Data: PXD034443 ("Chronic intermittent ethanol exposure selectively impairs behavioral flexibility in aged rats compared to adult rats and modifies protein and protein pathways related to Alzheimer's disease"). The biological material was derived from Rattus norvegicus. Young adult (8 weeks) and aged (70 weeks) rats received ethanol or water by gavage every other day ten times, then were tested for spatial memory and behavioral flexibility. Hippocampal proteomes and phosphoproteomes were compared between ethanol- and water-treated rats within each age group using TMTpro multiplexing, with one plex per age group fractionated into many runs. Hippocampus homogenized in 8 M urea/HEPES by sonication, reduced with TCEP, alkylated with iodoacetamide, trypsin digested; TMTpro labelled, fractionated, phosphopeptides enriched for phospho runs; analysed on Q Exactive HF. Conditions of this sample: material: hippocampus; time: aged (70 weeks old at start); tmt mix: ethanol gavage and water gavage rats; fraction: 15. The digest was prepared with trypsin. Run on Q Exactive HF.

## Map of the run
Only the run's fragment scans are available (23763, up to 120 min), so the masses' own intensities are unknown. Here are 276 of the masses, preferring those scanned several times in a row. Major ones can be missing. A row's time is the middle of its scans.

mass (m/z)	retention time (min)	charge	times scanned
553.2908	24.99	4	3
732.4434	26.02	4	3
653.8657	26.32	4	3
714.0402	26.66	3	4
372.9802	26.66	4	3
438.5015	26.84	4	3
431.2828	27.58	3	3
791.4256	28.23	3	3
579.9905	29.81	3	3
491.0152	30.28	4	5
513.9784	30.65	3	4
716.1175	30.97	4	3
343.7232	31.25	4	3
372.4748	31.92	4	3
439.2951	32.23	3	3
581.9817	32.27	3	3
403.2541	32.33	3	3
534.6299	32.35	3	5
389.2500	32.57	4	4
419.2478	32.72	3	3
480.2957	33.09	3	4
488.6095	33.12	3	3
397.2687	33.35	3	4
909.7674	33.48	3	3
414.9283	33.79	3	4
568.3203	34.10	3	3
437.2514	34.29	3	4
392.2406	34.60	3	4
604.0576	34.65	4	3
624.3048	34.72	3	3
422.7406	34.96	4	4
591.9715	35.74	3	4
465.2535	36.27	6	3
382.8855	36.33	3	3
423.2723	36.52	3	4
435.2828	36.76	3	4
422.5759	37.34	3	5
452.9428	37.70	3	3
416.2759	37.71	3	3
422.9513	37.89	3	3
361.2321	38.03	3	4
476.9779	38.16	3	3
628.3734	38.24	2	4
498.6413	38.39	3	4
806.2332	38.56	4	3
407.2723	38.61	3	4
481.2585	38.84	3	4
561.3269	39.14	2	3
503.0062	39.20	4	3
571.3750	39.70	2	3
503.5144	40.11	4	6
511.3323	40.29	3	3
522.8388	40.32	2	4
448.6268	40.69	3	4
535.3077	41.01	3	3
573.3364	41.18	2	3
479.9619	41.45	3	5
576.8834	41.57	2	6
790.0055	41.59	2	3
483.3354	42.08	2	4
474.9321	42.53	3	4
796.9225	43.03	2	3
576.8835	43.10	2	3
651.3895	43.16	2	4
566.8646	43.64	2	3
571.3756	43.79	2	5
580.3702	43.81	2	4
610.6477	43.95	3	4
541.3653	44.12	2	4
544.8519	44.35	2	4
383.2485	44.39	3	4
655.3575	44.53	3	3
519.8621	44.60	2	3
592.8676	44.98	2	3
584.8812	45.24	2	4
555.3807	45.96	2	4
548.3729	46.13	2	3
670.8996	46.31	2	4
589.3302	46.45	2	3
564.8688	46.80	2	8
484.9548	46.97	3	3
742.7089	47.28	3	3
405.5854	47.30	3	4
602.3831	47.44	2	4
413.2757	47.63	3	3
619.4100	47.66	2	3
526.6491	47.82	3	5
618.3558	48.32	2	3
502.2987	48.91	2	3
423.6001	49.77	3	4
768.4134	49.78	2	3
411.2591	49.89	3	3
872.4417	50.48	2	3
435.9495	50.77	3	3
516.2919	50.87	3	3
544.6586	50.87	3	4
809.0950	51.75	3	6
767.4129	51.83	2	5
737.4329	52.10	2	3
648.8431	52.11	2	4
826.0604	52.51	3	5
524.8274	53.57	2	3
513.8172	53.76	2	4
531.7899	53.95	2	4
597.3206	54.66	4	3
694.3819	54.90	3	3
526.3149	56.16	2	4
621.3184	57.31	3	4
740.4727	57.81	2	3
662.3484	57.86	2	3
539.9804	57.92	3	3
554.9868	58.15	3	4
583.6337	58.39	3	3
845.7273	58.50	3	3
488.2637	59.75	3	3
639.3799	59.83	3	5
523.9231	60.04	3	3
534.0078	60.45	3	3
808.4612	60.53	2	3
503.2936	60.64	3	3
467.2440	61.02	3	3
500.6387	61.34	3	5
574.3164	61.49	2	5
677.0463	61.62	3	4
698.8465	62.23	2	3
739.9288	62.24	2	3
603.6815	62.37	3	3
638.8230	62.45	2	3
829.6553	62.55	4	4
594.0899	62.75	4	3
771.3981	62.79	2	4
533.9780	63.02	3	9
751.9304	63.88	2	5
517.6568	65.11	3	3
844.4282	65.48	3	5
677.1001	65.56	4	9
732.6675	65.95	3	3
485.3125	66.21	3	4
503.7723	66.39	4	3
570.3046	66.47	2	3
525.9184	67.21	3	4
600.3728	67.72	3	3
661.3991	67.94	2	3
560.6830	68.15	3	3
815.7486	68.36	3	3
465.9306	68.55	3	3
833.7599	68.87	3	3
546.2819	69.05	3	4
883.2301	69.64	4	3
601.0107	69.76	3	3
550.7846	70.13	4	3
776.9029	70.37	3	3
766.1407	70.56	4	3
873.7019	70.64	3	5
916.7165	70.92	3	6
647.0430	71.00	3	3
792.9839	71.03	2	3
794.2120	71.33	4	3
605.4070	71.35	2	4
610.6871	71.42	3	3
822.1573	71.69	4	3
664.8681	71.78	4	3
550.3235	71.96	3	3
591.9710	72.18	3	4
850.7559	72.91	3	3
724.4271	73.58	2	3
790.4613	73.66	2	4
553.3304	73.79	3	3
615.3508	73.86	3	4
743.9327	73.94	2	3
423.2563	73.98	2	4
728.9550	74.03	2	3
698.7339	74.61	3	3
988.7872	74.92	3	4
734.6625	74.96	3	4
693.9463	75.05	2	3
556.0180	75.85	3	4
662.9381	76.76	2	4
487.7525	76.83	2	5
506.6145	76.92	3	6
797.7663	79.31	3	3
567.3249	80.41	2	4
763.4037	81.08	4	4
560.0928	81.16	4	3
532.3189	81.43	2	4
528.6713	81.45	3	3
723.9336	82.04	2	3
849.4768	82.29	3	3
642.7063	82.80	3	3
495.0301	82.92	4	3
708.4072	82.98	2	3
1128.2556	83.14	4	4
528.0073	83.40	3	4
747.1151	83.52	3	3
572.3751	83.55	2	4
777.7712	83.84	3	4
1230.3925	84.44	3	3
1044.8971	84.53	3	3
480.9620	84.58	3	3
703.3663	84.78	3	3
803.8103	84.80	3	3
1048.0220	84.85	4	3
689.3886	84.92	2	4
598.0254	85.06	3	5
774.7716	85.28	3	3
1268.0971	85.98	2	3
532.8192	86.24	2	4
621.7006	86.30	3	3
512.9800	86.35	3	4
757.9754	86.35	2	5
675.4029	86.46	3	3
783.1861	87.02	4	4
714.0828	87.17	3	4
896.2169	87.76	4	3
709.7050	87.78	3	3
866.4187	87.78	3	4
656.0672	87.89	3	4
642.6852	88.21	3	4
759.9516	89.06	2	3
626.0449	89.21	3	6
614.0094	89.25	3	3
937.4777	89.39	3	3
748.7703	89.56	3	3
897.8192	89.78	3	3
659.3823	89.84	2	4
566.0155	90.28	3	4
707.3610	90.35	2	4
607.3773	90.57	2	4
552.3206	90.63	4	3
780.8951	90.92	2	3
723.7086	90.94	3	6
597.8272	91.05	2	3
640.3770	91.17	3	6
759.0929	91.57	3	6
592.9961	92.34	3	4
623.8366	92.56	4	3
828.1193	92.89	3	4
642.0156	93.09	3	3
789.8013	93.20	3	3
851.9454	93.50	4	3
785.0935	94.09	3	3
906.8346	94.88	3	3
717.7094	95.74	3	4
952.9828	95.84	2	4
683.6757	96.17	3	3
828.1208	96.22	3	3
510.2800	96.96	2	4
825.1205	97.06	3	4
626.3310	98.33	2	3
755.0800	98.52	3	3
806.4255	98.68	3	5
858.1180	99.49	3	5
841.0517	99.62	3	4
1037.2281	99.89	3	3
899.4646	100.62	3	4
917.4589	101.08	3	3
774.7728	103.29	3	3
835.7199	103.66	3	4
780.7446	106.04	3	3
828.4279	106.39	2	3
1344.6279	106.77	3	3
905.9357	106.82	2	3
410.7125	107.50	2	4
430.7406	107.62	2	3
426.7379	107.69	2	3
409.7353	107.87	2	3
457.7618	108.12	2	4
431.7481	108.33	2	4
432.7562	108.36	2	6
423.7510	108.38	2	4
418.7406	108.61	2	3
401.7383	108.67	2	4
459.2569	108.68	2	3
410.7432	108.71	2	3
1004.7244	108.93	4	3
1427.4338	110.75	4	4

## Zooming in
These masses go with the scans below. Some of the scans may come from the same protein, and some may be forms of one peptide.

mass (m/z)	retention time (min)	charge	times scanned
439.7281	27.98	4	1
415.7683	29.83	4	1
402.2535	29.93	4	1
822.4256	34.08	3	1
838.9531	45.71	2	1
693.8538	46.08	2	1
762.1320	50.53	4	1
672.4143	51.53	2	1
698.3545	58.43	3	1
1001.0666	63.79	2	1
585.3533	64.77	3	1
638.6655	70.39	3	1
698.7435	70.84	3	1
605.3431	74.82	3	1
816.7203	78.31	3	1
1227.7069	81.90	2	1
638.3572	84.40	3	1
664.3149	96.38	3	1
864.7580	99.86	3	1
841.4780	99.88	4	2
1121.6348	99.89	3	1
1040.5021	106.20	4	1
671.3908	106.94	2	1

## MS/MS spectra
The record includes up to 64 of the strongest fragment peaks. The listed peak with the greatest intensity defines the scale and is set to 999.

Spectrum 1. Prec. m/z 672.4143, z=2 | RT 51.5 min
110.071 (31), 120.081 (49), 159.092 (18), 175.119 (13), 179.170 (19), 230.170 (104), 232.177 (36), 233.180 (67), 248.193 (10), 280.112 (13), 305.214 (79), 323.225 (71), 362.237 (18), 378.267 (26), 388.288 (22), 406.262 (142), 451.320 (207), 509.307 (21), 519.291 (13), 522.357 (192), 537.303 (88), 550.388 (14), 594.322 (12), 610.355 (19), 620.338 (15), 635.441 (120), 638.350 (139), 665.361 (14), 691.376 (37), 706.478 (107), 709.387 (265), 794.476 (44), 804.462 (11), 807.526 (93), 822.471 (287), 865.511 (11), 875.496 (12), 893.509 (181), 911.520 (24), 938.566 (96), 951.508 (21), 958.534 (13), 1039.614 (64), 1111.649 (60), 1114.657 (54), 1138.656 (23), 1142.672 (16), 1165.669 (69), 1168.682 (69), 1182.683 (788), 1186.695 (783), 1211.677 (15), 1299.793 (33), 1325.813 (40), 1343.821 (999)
Interpretation: [+304.2071]-TMTALAK[+304.2071]
Estimated probability: 0.99
Protein: cAMP-dependent protein kinase type I-beta regulatory subunit (Prkar1b, P81377)
Fragment ions: 305.214 intact tag, 378.267 a1, 406.262 b1, 451.320 y1, 509.307 a2, 519.291 b2-H2O, 522.357 y2, 537.303 b2, 610.355 a3, 620.338 b3-H2O, 635.441 y3, 638.350 b3, 691.376 b4-H2O, 706.478 y4, 709.387 b4, 794.476 a5, 804.462 b5-H2O, 807.526 y5, 822.471 b5, 865.511 a6, 875.496 b6-H2O, 893.509 b6, 938.566 y6, 1343.821 parent

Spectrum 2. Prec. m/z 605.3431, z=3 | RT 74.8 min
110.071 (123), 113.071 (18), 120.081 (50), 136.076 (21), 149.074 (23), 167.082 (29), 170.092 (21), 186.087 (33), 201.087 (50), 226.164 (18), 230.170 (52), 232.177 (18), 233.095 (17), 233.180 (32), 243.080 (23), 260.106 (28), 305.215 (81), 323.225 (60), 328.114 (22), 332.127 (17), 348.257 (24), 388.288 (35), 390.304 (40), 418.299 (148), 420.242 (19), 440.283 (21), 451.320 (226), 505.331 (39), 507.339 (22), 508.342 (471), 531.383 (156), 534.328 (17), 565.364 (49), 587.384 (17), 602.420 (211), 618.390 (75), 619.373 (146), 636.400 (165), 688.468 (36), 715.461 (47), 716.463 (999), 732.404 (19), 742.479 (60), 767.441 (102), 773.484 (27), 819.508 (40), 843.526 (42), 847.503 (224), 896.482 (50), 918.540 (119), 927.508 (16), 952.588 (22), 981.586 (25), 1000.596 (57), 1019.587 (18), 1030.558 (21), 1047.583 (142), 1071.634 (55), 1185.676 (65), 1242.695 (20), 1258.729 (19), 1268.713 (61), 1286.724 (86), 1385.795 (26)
Interpretation: [+304.2071]-ILANMAEMQGK[+304.2071]
Estimated probability: 0.99
Protein: Similar to SUN2 (Predicted), isoform CRA_a (Sun2, A6HST7)
Fragment ions: 186.087 AN internal, 201.087 AE internal, 226.164 y1 2+, 260.106 MQ internal, 305.215 intact tag, 332.127 MAE internal, 390.304 a1, 418.299 b1, 451.320 y1, 508.342 y2, 531.383 b2, 602.420 b3, 618.390 y3-H2O, 619.373 y3-NH3, 636.400 y3, 688.468 a4, 716.463 b4, 767.441 y4, 819.508 a5, 847.503 b5, 896.482 y5, 918.540 b6, 1019.587 a7, 1030.558 b7-NH3, 1047.583 b7

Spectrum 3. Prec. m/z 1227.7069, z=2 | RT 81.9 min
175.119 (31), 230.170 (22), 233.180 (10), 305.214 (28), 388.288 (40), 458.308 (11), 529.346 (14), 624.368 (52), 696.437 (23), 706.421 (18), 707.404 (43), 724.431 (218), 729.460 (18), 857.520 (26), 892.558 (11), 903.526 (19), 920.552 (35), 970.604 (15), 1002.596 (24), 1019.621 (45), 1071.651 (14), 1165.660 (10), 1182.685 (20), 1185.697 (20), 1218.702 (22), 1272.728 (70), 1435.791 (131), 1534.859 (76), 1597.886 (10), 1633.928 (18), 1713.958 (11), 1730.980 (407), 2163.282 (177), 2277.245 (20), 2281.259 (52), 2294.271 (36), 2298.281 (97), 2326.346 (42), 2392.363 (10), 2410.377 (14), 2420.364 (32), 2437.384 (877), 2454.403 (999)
Interpretation: QYK[+304.2071]PVVYSNTIQSLAAIVR
Estimated probability: 0.99
Protein: Guanine nucleotide-binding protein G(o) subunit alpha (Gnao1, P59215)
Fragment ions: 175.119 y1, 305.214 intact tag, 458.308 y4, 529.346 y5, 696.437 a3, 706.421 b3-H2O, 707.404 b3-NH3, 724.431 b3, 729.460 y7, 857.520 y8, 892.558 a5, 903.526 b5-NH3, 920.552 b5, 970.604 y9, 1002.596 b6-NH3, 1019.621 b6, 1071.651 y10, 1165.660 b7-NH3, 1182.685 b7, 1185.697 y11, 1218.702 parent-H2O 2+, 1272.728 y12, 1435.791 y13, 1534.859 y14, 1597.886 b11, 1633.928 y15, 1713.958 y16-NH3, 1730.980 y16, 2163.282 y17, 2326.346 y18, 2454.403 parent

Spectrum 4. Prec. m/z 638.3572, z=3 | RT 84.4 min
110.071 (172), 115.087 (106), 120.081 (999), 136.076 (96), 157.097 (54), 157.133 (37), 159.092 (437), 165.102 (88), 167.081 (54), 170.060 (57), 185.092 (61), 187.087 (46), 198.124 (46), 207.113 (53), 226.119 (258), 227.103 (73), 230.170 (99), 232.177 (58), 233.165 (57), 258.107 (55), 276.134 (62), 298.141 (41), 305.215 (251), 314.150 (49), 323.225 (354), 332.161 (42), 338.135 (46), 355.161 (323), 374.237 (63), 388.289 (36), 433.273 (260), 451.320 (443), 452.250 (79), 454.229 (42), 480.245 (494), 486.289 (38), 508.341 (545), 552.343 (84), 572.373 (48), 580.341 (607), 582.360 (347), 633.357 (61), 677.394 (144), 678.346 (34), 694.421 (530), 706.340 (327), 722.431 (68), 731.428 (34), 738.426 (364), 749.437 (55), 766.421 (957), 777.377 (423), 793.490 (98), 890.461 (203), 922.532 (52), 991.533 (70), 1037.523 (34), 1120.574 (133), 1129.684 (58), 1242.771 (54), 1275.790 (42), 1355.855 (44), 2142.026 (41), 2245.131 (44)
Interpretation: [+304.2071]-QFWPQEVWGK[+304.2071]
Estimated probability: 0.99
Protein: Squalene synthase (Fdft1, Q02769)
Fragment ions: 120.081 immonium F, 159.092 immonium W, 198.124 PQ-CO internal, 226.119 PQ internal, 258.107 QE internal, 305.215 intact tag, 355.161 PQE internal, 433.273 b1, 451.320 y1, 454.229 PQEV internal, 508.341 y2, 552.343 a2, 580.341 b2, 677.394 y3-NH3, 694.421 y3, 738.426 a3, 766.421 b3, 793.490 y4, 922.532 y5, 991.533 b5, 1120.574 b6

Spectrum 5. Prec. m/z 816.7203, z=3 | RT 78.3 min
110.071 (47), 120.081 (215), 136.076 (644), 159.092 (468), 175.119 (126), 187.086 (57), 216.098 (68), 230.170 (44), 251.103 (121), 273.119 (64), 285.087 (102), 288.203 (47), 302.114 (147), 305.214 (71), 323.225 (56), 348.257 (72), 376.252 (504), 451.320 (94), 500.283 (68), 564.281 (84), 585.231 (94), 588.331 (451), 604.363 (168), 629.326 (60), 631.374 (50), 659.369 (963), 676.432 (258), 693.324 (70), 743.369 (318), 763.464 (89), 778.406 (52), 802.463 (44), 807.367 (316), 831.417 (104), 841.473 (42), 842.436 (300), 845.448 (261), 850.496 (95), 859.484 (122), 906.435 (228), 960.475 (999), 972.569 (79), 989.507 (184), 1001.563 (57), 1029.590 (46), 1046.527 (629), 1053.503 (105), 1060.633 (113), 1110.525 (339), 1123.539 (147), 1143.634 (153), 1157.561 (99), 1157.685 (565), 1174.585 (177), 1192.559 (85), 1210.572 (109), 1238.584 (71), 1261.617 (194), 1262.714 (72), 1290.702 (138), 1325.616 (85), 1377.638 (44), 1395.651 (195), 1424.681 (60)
Interpretation: [+304.2071]-APDAWDYSQGFVNEEM[+15.9949]IR
Estimated probability: 0.99
Protein: NADH-cytochrome b5 reductase 3 (Cyb5r3, P20070)
Fragment ions: 120.081 immonium F, 136.076 immonium Y, 159.092 immonium W, 175.119 y1, 216.098 SQ internal, 251.103 YS internal, 273.119 SQG internal, 288.203 y2, 302.114 WD internal, 305.214 intact tag, 348.257 a1, 376.252 b1, 500.283 y4-CH4SO, 564.281 y4, 585.231 PDAWD internal, 588.331 b3, 629.326 y5-CH4SO, 631.374 a4, 659.369 b4, 693.324 y5, 743.369 y6-CH4SO, 807.367 y6, 842.436 y7-CH4SO, 845.448 b5, 906.435 y7, 960.475 b6, 989.507 y8-CH4SO, 1046.527 y9-CH4SO, 1053.503 y8, 1110.525 y9, 1123.539 b7, 1174.585 y10-CH4SO, 1192.559 b8-H2O, 1210.572 b8, 1238.584 y10, 1261.617 y11-CH4SO, 1325.616 y11, 1377.638 b10-H2O, 1395.651 b10, 1424.681 y12-CH4SO

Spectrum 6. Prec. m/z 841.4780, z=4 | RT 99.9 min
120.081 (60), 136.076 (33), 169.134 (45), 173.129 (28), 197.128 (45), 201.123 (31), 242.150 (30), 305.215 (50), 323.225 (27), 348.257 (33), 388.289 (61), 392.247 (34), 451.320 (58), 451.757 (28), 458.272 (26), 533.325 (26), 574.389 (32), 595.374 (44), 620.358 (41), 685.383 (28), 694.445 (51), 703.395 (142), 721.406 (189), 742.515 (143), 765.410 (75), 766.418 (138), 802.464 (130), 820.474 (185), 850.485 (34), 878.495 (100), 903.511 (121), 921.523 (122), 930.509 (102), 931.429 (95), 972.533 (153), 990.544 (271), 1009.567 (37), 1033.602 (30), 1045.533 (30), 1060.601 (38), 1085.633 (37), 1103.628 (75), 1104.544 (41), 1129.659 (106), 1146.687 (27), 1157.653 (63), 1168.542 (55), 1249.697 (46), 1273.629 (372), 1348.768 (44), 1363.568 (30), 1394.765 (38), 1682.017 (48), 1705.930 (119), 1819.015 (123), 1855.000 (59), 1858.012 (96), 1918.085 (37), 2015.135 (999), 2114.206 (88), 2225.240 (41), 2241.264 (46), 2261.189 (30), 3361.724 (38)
Interpretation: [+304.2071]-DLSTVTSLQVPVLK[+304.2071]PMDLMVEVSPR
Estimated probability: 0.99
Protein: Serine/threonine-protein phosphatase 2A 55 kDa regulatory subunit B gamma isoform (Ppp2r2c, P97888)
Fragment ions: 169.134 VP-CO internal, 173.129 LS-CO internal, 197.128 VP internal, 201.123 LS internal, 242.150 LQ internal, 305.215 intact tag, 392.247 a1, 458.272 y4, 533.325 b2, 620.358 b3, 703.395 b4-H2O, 721.406 b4, 742.515 PVLK[+304.2071] internal, 802.464 b5-H2O, 820.474 b5, 903.511 b6-H2O, 921.523 b6, 930.509 y8, 990.544 b7-H2O, 1045.533 y9, 1103.628 b8-H2O, 1249.697 b9, 1273.629 y11, 1348.768 b10, 1705.930 y12, 1819.015 y13, 1918.085 y14, 2015.135 y15, 2114.206 y16, 2225.240 y17-NH3

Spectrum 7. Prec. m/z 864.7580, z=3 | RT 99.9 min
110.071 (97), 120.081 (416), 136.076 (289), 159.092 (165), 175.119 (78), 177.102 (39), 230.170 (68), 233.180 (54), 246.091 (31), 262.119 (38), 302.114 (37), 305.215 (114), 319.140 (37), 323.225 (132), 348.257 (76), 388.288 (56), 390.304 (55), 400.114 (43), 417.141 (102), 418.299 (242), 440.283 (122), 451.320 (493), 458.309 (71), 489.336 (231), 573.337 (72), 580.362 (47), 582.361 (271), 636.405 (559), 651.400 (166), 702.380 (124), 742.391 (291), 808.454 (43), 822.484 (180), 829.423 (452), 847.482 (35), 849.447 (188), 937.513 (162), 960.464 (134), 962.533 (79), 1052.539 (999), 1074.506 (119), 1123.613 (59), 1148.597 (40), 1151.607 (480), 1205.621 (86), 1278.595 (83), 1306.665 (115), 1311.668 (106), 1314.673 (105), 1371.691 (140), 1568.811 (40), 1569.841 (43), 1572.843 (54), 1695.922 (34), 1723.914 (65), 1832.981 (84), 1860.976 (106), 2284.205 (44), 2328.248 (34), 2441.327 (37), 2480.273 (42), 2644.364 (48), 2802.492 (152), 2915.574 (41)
Interpretation: [+304.2071]-IAFWDDVYGFNMSC[+57.0215]MK[+304.2071]
Estimated probability: 0.99
Protein: Protein arginine N-methyltransferase 3 (Prmt3, O70467)
Fragment ions: 120.081 immonium F, 136.076 immonium Y, 159.092 immonium W, 246.091 NM internal, 262.119 FN internal, 302.114 WD internal, 305.215 intact tag, 319.140 GFN internal, 390.304 a1, 417.141 WDD internal, 418.299 b1, 451.320 y1, 489.336 b2, 582.361 y2, 636.405 b3, 742.391 y3, 822.484 b4, 829.423 y4, 937.513 b5, 960.464 y5, 1052.539 b6, 1074.506 y6, 1123.613 a7, 1151.607 b7, 1278.595 y8, 1314.673 b8, 1371.691 b9

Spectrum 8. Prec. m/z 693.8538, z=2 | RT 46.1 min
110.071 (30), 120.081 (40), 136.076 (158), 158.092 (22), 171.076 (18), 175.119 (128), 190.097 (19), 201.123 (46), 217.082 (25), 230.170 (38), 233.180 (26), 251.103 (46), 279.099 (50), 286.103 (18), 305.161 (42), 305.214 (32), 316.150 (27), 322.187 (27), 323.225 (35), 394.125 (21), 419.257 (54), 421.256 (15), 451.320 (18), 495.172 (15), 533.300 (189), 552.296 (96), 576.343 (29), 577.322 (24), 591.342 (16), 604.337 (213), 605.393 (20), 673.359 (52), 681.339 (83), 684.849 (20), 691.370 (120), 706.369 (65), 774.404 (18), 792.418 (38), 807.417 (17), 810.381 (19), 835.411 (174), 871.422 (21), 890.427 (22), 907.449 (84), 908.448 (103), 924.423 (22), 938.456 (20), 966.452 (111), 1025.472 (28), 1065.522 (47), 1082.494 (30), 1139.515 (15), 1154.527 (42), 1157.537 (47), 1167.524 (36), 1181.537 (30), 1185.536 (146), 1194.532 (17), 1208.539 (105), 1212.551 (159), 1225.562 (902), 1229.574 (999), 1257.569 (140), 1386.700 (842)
Interpretation: [+304.2071]-GTNEEMVFR
Estimated probability: 0.99
Protein: EGF-like repeat and discoidin I-like domain-containing protein 3 (Edil3, A6I4M7)
Fragment ions: 120.081 immonium F, 158.092 y1-NH3, 175.119 y1, 305.161 y2-NH3, 305.214 intact tag, 322.187 y2, 421.256 y3, 552.296 y4, 577.322 b3, 681.339 y5, 684.849 parent-H2O 2+, 706.369 b4, 807.417 a5, 810.381 y6, 835.411 b5, 924.423 y7, 938.456 a6, 966.452 b6, 1025.472 y8, 1065.522 b7, 1386.700 parent

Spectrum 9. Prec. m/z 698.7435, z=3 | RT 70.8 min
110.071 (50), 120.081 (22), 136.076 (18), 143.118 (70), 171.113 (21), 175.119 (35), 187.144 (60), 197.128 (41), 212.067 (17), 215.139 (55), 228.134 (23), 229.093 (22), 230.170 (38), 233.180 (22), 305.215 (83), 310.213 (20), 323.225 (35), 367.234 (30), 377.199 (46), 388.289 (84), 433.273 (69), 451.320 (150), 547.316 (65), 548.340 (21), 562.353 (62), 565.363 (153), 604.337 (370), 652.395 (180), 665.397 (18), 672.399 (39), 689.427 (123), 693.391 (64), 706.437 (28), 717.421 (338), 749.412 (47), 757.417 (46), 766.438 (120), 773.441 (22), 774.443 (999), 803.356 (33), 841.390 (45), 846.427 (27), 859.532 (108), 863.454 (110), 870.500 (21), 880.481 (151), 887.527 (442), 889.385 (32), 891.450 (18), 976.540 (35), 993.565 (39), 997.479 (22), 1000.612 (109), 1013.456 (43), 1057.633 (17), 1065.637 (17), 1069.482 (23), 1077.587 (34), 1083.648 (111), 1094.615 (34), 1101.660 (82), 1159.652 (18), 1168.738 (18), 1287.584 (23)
Interpretation: [+304.2071]-QNGIGILTLNNSNK[+304.2071]
Estimated probability: 0.99
Protein: Ethylmalonyl-CoA decarboxylase (Echdc1, Q6AYG5)
Fragment ions: 143.118 GI-CO internal, 171.113 GI internal, 187.144 LT-CO internal, 197.128 LT-H2O internal, 215.139 LT internal, 228.134 LN internal, 229.093 NN internal, 305.215 intact tag, 433.273 b1, 451.320 y1, 547.316 b2, 548.340 y2-NH3, 565.363 y2, 604.337 b3, 652.395 y3, 689.427 a4, 717.421 b4, 749.412 y4-NH3, 757.417 b5-NH3, 766.438 y4, 774.443 b5, 859.532 a6, 863.454 y5-NH3, 870.500 b6-NH3, 880.481 y5, 887.527 b6, 976.540 y6-NH3, 993.565 y6, 1000.612 b7, 1077.587 y7-NH3, 1083.648 b8-H2O, 1094.615 y7, 1101.660 b8

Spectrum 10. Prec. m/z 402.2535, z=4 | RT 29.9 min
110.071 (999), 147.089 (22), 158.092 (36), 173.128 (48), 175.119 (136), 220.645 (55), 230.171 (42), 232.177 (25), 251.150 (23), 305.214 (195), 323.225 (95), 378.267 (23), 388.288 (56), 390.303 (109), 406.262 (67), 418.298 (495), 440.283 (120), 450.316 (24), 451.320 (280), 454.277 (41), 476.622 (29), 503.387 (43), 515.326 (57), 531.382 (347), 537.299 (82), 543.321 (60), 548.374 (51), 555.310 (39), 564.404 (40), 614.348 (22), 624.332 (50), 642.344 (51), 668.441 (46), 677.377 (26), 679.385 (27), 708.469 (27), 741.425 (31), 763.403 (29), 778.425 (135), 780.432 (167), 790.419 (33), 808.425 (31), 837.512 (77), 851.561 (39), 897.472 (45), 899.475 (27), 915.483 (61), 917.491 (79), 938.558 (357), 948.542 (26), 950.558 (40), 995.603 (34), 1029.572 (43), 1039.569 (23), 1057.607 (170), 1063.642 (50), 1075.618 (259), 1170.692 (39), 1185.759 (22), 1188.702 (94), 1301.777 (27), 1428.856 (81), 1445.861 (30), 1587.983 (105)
Interpretation: [+304.2071]-LLHTETK[+304.2071]R
Estimated probability: 0.99
Protein: a variant or close relative of Disks large-associated protein 2 (Dlgap2, P97837)
Fragment ions: 110.071 immonium H, 158.092 y1-NH3, 175.119 y1, 251.150 LH internal, 305.214 intact tag, 390.303 a1, 418.298 b1, 503.387 a2, 531.382 b2, 668.441 b3, 708.469 y3, 837.512 y4, 938.558 y5, 1057.607 y6-H2O, 1075.618 y6, 1170.692 y7-H2O, 1188.702 y7

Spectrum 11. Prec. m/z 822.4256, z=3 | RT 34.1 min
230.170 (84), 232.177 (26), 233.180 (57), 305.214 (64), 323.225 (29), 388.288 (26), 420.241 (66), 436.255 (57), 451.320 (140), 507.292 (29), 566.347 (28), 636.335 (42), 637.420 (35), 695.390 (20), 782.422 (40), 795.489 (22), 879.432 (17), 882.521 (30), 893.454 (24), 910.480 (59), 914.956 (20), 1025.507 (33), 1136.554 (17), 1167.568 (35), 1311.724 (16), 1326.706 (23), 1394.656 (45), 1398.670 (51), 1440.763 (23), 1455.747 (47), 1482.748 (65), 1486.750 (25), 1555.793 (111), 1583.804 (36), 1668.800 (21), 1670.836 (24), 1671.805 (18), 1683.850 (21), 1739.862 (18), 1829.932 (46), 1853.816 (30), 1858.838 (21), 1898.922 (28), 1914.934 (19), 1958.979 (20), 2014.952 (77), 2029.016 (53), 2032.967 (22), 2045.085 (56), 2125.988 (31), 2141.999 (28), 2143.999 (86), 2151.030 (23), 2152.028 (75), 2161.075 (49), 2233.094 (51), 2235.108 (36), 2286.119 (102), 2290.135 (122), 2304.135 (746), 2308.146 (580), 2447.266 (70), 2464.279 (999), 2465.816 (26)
Interpretation: [+304.2071]-MAEGEGK[+304.2071]EDQSEDK[+304.2071]
Estimated probability: 0.99
Protein: Transforming growth factor beta-1-induced transcript 1 protein (Tgfb1i1, Q99PD6)
Fragment ions: 305.214 intact tag, 436.255 b1, 451.320 y1, 507.292 b2, 566.347 y2, 636.335 b3, 695.390 y3, 782.422 y4, 893.454 y5-NH3, 910.480 y5, 1025.507 y6, 1311.724 b7, 1440.763 b8, 1555.793 b9, 1683.850 b10, 1829.932 y11, 1958.979 y12, 2014.952 b13

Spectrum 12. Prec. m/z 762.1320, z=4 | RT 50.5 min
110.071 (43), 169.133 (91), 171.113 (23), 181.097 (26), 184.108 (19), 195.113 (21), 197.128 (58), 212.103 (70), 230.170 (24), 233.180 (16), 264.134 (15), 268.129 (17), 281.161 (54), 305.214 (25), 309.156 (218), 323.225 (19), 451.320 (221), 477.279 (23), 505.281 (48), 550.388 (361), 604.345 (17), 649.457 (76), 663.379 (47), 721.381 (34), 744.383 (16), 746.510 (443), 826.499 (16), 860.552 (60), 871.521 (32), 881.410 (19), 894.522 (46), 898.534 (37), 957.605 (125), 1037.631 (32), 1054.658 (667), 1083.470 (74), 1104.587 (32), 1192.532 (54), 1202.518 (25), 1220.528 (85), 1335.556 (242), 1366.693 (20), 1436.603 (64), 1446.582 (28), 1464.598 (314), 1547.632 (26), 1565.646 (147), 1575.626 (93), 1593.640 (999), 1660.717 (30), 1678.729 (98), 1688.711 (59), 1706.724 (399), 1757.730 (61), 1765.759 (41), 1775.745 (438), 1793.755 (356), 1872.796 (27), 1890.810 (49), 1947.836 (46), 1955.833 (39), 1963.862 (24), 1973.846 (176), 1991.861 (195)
Interpretation: [+304.2071]-SNSQC[+57.0215]DSHDEEISPTPPNPVVK[+304.2071]
Estimated probability: 0.99
Protein: cAMP-dependent protein kinase type I-beta regulatory subunit (Prkar1b, P81377)
Fragment ions: 110.071 immonium H, 169.133 PV-CO internal, 184.108 PN-CO internal, 195.113 PP internal, 197.128 PV internal, 212.103 PN internal, 305.214 intact tag, 309.156 PPN internal, 451.320 y1, 505.281 PPNPV internal, 550.388 y2, 604.345 PPNPVV internal, 649.457 y3, 721.381 b4, 746.510 y4, 860.552 y5, 881.410 b5, 957.605 y6, 1037.631 y7-NH3, 1054.658 y7, 1083.470 b7, 1192.532 a8, 1202.518 b8-H2O, 1220.528 b8, 1335.556 b9, 1436.603 a10, 1446.582 b10-H2O, 1464.598 b10, 1565.646 a11, 1575.626 b11-H2O, 1593.640 b11, 1678.729 a12, 1688.711 b12-H2O, 1706.724 b12, 1765.759 a13, 1775.745 b13-H2O, 1793.755 b13, 1872.796 b14-H2O, 1890.810 b14, 1963.862 a15, 1973.846 b15-H2O, 1991.861 b15

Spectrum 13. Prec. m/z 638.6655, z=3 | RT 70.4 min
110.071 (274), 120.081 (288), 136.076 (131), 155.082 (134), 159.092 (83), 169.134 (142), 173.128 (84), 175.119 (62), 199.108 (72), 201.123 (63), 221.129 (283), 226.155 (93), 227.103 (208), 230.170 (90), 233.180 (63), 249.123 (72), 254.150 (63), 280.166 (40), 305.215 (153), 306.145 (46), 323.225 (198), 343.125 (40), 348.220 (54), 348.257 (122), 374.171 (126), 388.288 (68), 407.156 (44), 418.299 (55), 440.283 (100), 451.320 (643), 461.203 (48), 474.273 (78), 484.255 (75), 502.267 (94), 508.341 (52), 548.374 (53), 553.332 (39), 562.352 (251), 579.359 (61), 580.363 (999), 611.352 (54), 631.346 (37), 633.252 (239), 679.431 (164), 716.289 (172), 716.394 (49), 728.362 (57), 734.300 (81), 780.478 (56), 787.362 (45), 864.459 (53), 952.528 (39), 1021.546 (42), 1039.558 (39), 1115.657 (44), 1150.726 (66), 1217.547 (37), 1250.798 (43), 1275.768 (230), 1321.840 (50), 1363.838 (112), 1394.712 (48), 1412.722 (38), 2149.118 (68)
Interpretation: no reliable match

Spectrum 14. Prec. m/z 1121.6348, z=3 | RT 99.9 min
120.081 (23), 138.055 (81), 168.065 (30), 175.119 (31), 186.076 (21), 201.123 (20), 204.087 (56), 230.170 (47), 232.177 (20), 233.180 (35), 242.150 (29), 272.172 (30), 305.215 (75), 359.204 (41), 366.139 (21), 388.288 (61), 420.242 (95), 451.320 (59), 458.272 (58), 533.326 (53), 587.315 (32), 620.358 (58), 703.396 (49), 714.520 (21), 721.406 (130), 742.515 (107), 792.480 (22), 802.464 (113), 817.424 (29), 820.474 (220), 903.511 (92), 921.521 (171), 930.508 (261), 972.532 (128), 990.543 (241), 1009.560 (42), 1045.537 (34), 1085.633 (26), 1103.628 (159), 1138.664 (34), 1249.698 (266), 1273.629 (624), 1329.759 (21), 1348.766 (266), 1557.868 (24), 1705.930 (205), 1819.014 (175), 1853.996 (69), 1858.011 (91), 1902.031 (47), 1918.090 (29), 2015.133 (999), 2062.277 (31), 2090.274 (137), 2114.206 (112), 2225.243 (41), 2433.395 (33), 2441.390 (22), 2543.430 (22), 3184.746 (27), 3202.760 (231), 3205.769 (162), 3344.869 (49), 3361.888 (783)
Same neutral mass as scan 6, in a different charge state and at about the same time. The peaks in common include scan 6's y8, y9, y11, y12, y13, y14, y15 and y16.
Interpretation: [+304.2071]-DLSTVTSLQVPVLK[+304.2071]PMDLMVEVSPR
Estimated probability: 0.99
Protein: Serine/threonine-protein phosphatase 2A 55 kDa regulatory subunit B gamma isoform (Ppp2r2c, P97888)
Fragment ions: 175.119 y1, 201.123 LS internal, 242.150 LQ internal, 272.172 y2, 305.215 intact tag, 359.204 y3, 420.242 b1, 458.272 y4, 533.326 b2, 587.315 y5, 620.358 b3, 703.396 b4-H2O, 721.406 b4, 742.515 PVLK[+304.2071] internal, 792.480 a5, 802.464 b5-H2O, 817.424 y7, 820.474 b5, 903.511 b6-H2O, 921.521 b6, 930.508 y8, 990.543 b7-H2O, 1045.537 y9, 1103.628 b8-H2O, 1249.698 b9, 1273.629 y11, 1348.766 b10, 1705.930 y12, 1819.014 y13, 1918.090 y14, 2015.133 y15, 2062.277 a14, 2090.274 b14, 2114.206 y16, 2225.243 y17-NH3, 2433.395 b17, 2543.430 y20

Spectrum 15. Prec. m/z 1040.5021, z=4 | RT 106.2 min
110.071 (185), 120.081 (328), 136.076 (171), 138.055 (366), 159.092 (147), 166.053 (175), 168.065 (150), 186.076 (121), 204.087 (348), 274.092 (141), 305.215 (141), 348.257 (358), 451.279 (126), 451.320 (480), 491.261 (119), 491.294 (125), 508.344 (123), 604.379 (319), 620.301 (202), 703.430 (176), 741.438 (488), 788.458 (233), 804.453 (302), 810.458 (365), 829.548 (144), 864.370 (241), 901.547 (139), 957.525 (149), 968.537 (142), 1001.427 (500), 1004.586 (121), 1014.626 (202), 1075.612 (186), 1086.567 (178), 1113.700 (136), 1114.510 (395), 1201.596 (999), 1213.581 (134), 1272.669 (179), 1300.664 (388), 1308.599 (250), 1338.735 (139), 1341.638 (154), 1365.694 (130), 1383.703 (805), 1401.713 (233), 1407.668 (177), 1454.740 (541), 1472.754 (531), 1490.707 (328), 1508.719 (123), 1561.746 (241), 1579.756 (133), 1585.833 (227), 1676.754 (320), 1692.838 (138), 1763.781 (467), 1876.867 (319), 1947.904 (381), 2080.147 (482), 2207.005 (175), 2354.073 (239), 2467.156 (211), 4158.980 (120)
Interpretation: not identified

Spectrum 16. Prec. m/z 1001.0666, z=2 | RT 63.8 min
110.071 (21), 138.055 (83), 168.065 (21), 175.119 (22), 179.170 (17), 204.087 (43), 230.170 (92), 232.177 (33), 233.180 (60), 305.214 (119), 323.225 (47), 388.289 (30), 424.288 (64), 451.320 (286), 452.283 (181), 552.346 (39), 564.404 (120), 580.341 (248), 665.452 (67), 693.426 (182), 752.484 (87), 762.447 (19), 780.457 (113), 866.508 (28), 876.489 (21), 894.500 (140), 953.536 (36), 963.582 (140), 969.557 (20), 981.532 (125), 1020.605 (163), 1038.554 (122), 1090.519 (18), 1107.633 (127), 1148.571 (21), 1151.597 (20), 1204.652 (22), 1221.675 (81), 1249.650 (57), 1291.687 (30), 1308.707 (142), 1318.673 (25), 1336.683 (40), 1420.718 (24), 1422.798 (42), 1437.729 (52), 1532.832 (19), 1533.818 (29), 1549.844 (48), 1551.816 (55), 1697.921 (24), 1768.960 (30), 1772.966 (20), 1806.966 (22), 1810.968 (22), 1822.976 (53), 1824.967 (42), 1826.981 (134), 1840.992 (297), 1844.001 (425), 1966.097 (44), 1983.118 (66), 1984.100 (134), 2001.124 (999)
Interpretation: [+304.2071]-FQLSNSGPNSTLK[+304.2071]
Estimated probability: 0.99
Protein: Extended synaptotagmin 2 (Esyt2, A0ABK0L8J3)
Fragment ions: 305.214 intact tag, 424.288 a1, 451.320 y1, 452.283 b1, 552.346 a2, 564.404 y2, 580.341 b2, 665.452 y3, 693.426 b3, 752.484 y4, 762.447 b4-H2O, 780.457 b4, 866.508 a5, 876.489 b5-H2O, 894.500 b5, 953.536 a6, 963.582 y6, 981.532 b6, 1020.605 y7, 1038.554 b7, 1107.633 y8, 1204.652 y9-NH3, 1221.675 y9, 1249.650 b9, 1291.687 y10-NH3, 1308.707 y10, 1318.673 b10-H2O, 1336.683 b10, 1437.729 b11, 1549.844 y12, 2001.124 parent

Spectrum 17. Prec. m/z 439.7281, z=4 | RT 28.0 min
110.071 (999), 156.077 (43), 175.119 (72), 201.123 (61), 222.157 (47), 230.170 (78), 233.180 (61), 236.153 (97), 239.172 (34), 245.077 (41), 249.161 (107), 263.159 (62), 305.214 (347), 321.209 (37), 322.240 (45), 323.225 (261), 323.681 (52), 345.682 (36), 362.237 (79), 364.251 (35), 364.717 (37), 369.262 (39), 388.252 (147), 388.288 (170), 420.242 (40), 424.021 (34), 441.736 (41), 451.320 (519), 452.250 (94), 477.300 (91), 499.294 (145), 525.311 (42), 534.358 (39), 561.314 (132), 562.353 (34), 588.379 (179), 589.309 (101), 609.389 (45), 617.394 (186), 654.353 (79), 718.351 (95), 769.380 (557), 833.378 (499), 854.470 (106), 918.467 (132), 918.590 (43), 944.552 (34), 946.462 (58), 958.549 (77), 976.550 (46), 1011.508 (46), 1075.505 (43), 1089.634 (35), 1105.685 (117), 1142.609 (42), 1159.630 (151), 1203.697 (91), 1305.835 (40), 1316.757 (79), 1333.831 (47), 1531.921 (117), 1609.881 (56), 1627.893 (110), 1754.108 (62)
Interpretation: not identified

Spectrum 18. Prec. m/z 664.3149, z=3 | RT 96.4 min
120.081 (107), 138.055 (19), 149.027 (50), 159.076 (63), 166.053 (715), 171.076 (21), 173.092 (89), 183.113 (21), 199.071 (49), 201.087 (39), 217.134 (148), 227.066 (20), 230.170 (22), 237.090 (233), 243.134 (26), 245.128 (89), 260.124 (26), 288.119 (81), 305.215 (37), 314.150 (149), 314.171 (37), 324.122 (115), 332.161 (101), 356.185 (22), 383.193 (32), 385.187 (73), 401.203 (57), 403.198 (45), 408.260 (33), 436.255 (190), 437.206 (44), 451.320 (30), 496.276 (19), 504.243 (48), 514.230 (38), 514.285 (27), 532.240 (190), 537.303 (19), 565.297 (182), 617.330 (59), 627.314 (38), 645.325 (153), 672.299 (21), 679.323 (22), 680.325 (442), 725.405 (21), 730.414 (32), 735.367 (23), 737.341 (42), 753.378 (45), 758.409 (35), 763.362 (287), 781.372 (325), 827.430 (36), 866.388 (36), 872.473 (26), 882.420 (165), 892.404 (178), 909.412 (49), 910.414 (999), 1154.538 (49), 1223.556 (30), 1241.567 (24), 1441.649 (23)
Interpretation: [+304.2071]-MEDTEPFSAELLSAM[+15.9949]
Estimated probability: 0.99
Protein: Guanine nucleotide-binding protein G(o) subunit alpha (Gnao1, P59215)
Fragment ions: 120.081 immonium F, 159.076 SA internal, 166.053 y1, 173.092 y2-CH4SO, 201.087 AE internal, 217.134 PF-CO internal, 237.090 y2, 243.134 EL internal, 245.128 PF internal, 260.124 y3-CH4SO, 288.119 SAE internal, 305.215 intact tag, 314.150 PFS-H2O internal, 314.171 AEL internal, 324.122 y3, 332.161 PFS internal, 401.203 SAEL internal, 403.198 PFSA internal, 408.260 a1, 436.255 b1, 437.206 y4, 532.240 PFSAE internal, 537.303 a2, 565.297 b2, 645.325 PFSAEL internal, 680.325 b3, 753.378 a4, 763.362 b4-H2O, 781.372 b4, 882.420 a5, 892.404 b5-H2O, 910.414 b5, 1154.538 b7, 1223.556 b8-H2O, 1241.567 b8, 1441.649 b10

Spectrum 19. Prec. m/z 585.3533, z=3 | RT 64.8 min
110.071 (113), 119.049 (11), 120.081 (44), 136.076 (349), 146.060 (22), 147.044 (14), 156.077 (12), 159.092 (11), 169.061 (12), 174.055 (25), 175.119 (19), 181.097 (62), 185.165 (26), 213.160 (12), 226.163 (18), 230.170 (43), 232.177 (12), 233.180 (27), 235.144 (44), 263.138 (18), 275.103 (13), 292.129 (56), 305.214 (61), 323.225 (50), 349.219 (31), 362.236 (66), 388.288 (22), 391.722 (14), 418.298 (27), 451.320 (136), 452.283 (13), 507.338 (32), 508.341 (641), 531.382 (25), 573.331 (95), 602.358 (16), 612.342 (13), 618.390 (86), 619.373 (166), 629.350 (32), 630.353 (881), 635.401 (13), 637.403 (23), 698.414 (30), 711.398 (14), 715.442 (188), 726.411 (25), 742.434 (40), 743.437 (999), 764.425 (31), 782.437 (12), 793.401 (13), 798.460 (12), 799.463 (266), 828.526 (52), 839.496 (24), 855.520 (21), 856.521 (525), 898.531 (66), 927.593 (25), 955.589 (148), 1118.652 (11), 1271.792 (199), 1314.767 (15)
Interpretation: [+304.2071]-GPNGLLVYQGK[+304.2071]
Estimated probability: 0.99
Protein: NADH-cytochrome b5 reductase 3 (Cyb5r3, P20070)
Fragment ions: 136.076 immonium Y, 185.165 LV-CO internal, 213.160 LV internal, 226.163 y1 2+, 235.144 VY-CO internal, 263.138 VY internal, 292.129 YQ internal, 305.214 intact tag, 362.236 b1, 391.722 y4-NH3 2+, 451.320 y1, 508.341 y2, 573.331 b3, 602.358 a4, 612.342 b4-H2O, 618.390 y3-H2O, 619.373 y3-NH3, 630.353 b4, 715.442 a5, 726.411 b5-NH3, 743.437 b5, 782.437 y4-NH3, 799.463 y4, 828.526 a6, 839.496 b6-NH3, 856.521 b6, 898.531 y5, 927.593 a7, 955.589 b7, 1118.652 b8

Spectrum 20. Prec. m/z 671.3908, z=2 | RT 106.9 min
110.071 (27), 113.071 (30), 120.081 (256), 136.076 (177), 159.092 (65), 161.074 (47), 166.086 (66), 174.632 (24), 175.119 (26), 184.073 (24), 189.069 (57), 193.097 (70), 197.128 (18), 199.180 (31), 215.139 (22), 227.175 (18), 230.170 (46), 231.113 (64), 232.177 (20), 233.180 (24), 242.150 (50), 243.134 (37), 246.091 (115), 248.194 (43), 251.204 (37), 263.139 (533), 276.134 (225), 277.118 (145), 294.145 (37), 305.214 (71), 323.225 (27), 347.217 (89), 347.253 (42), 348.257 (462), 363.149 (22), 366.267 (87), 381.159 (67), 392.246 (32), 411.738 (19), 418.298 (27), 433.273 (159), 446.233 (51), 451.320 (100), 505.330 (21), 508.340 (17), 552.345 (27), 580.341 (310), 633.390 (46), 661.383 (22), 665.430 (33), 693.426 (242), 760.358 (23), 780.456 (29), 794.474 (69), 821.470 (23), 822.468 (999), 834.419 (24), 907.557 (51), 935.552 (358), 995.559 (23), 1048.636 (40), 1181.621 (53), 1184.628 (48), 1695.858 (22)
Interpretation: no confident match

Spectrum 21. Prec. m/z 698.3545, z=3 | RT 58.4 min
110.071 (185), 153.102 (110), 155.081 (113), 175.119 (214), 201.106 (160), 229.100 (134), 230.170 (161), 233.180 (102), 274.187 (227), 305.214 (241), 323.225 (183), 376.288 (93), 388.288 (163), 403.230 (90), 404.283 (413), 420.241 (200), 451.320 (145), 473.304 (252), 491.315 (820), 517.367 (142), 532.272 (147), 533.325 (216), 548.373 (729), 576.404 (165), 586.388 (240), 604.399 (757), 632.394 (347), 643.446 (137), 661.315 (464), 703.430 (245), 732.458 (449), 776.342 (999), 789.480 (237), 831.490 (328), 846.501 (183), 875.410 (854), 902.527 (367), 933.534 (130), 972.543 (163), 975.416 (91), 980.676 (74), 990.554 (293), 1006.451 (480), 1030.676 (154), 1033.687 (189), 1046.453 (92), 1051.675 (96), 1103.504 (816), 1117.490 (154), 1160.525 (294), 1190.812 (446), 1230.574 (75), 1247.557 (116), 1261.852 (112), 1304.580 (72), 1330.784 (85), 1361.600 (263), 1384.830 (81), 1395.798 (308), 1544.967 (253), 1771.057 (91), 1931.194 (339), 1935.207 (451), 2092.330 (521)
Interpretation: [+304.2071]-VSIQGGSGPMVDEEEVR
Estimated probability: 0.99
Protein: diacylglycerol O-acyltransferase (rCG_59622, A6HSA4)
Fragment ions: 155.081 GP internal, 175.119 y1, 201.106 PM-CO internal, 229.100 PM internal, 274.187 y2, 305.214 intact tag, 376.288 a1, 403.230 y3, 404.283 b1, 473.304 b2-H2O, 491.315 b2, 532.272 y4, 576.404 a3, 586.388 b3-H2O, 604.399 b3, 661.315 y5, 732.458 b4, 776.342 y6, 789.480 b5, 846.501 b6, 875.410 y7, 933.534 b7, 972.543 b8-H2O, 990.554 b8, 1006.451 y8, 1103.504 y9, 1160.525 y10, 1247.557 y11, 1304.580 y12, 1361.600 y13

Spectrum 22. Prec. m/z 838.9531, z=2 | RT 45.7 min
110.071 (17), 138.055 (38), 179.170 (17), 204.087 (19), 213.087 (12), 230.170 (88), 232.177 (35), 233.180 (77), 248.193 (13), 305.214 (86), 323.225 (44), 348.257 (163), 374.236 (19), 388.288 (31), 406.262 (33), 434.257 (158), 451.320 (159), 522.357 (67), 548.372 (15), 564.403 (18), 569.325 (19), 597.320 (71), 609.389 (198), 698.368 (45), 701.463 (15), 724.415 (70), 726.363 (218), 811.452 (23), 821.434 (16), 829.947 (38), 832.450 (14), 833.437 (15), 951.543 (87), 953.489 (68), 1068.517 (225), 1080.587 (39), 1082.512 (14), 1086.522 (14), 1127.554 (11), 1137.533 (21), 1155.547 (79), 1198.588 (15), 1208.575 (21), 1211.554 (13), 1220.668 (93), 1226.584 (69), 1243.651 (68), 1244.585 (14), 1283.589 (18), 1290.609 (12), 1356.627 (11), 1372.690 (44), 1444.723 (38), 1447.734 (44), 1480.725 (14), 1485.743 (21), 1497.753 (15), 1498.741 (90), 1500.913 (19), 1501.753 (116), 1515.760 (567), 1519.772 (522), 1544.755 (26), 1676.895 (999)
Interpretation: [+304.2071]-EYQ[+0.9840]LNDSAK[+304.2071]
Estimated probability: 0.99
Protein: Guanine nucleotide-binding protein G(o) subunit alpha (Gnao1, P59215)
Fragment ions: 305.214 intact tag, 406.262 a1, 434.257 b1, 451.320 y1, 522.357 y2, 569.325 a2, 597.320 b2, 609.389 y3, 698.368 a3, 724.415 y4, 726.363 b3, 821.434 b4-H2O, 829.947 parent-H2O 2+, 951.543 y6, 953.489 b5, 1068.517 b6, 1080.587 y7, 1127.554 a7, 1137.533 b7-H2O, 1155.547 b7, 1198.588 a8, 1208.575 b8-H2O, 1226.584 b8, 1243.651 y8, 1676.895 parent

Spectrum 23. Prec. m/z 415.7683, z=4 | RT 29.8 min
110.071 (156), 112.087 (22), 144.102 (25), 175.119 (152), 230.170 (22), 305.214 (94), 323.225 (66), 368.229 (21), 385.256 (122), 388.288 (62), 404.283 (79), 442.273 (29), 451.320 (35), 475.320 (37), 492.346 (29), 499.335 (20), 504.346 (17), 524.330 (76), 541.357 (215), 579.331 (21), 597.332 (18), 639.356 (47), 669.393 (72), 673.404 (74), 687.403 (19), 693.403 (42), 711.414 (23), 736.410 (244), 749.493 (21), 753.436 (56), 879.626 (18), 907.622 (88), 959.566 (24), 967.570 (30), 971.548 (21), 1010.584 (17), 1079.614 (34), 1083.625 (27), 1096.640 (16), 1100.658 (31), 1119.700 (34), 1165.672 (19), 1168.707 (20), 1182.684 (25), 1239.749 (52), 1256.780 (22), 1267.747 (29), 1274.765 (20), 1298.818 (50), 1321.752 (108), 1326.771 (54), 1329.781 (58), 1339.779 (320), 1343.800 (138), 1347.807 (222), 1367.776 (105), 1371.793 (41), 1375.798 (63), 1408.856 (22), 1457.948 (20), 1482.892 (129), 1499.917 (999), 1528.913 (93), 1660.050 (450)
Interpretation: [+304.2071]-VAK[+304.2071]PDRPLR
Estimated probability: 0.99
Protein: cAMP-dependent protein kinase type I-beta regulatory subunit (Prkar1b, P81377)
Fragment ions: 112.087 immonium R-NH3, 175.119 y1, 305.214 intact tag, 368.229 y3-NH3, 385.256 y3, 404.283 b1, 475.320 b2, 524.330 y4-NH3, 541.357 y4, 639.356 y5-NH3, 736.410 y6-NH3, 753.436 y6, 879.626 a3, 907.622 b3, 1119.700 b5, 1168.707 y7-NH3, 1239.749 y8-NH3, 1256.780 y8, 1660.050 parent

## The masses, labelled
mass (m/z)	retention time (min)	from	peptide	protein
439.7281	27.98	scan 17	unknown	-
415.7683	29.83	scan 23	[+304.2071]-VAK[+304.2071]PDRPLR	Prkar1b
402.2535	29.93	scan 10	[+304.2071]-LLHTETK[+304.2071]R	a variant or close relative of Dlgap2
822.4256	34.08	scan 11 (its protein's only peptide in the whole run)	[+304.2071]-MAEGEGK[+304.2071]EDQSEDK[+304.2071]	Tgfb1i1 (rests on one peptide)
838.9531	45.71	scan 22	[+304.2071]-EYQ[+0.9840]LNDSAK[+304.2071]	Gnao1
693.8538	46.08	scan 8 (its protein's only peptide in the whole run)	[+304.2071]-GTNEEMVFR	Edil3 (rests on one peptide)
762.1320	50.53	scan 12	[+304.2071]-SNSQC[+57.0215]DSHDEEISPTPPNPVVK[+304.2071]	Prkar1b
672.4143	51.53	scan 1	[+304.2071]-TMTALAK[+304.2071]	Prkar1b
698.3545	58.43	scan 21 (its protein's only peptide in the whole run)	[+304.2071]-VSIQGGSGPMVDEEEVR	diacylglycerol O-acyltransferase (A6HSA4) (rests on one peptide)
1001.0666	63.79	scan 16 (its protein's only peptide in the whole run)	[+304.2071]-FQLSNSGPNSTLK[+304.2071]	Esyt2 (rests on one peptide)
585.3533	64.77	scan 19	[+304.2071]-GPNGLLVYQGK[+304.2071]	Cyb5r3
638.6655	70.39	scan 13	unknown	-
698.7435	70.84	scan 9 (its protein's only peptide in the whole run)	[+304.2071]-QNGIGILTLNNSNK[+304.2071]	Echdc1 (rests on one peptide)
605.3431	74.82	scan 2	[+304.2071]-ILANMAEMQGK[+304.2071]	Sun2
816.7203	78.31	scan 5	[+304.2071]-APDAWDYSQGFVNEEM[+15.9949]IR	Cyb5r3
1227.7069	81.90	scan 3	QYK[+304.2071]PVVYSNTIQSLAAIVR	Gnao1
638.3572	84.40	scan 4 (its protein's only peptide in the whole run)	[+304.2071]-QFWPQEVWGK[+304.2071]	Fdft1 (rests on one peptide)
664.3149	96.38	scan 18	[+304.2071]-MEDTEPFSAELLSAM[+15.9949]	Gnao1
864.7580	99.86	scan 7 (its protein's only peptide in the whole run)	[+304.2071]-IAFWDDVYGFNMSC[+57.0215]MK[+304.2071]	Prmt3 (rests on one peptide)
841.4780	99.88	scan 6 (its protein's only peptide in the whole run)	[+304.2071]-DLSTVTSLQVPVLK[+304.2071]PMDLMVEVSPR	Ppp2r2c (rests on one peptide)
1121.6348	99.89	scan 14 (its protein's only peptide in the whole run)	[+304.2071]-DLSTVTSLQVPVLK[+304.2071]PMDLMVEVSPR	Ppp2r2c (rests on one peptide)
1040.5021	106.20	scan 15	unknown	-
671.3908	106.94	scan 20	unknown	-

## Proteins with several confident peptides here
- Scans 1, 12 and 23: 3 peptides of cAMP-dependent protein kinase type I-beta regulatory subunit (Prkar1b, P81377). These scans cover residues 40-48, 71-92 and 124-130 of its 381 residues.
- Scans 3, 18 and 22: 3 peptides of Guanine nucleotide-binding protein G(o) subunit alpha (Gnao1, P59215). These scans cover residues 68-86, 114-128 and 146-154 of its 354 residues.
- Scans 5 and 19: 2 peptides of NADH-cytochrome b5 reductase 3 (Cyb5r3, P20070). These scans cover residues 144-154 and 242-259 of its 301 residues.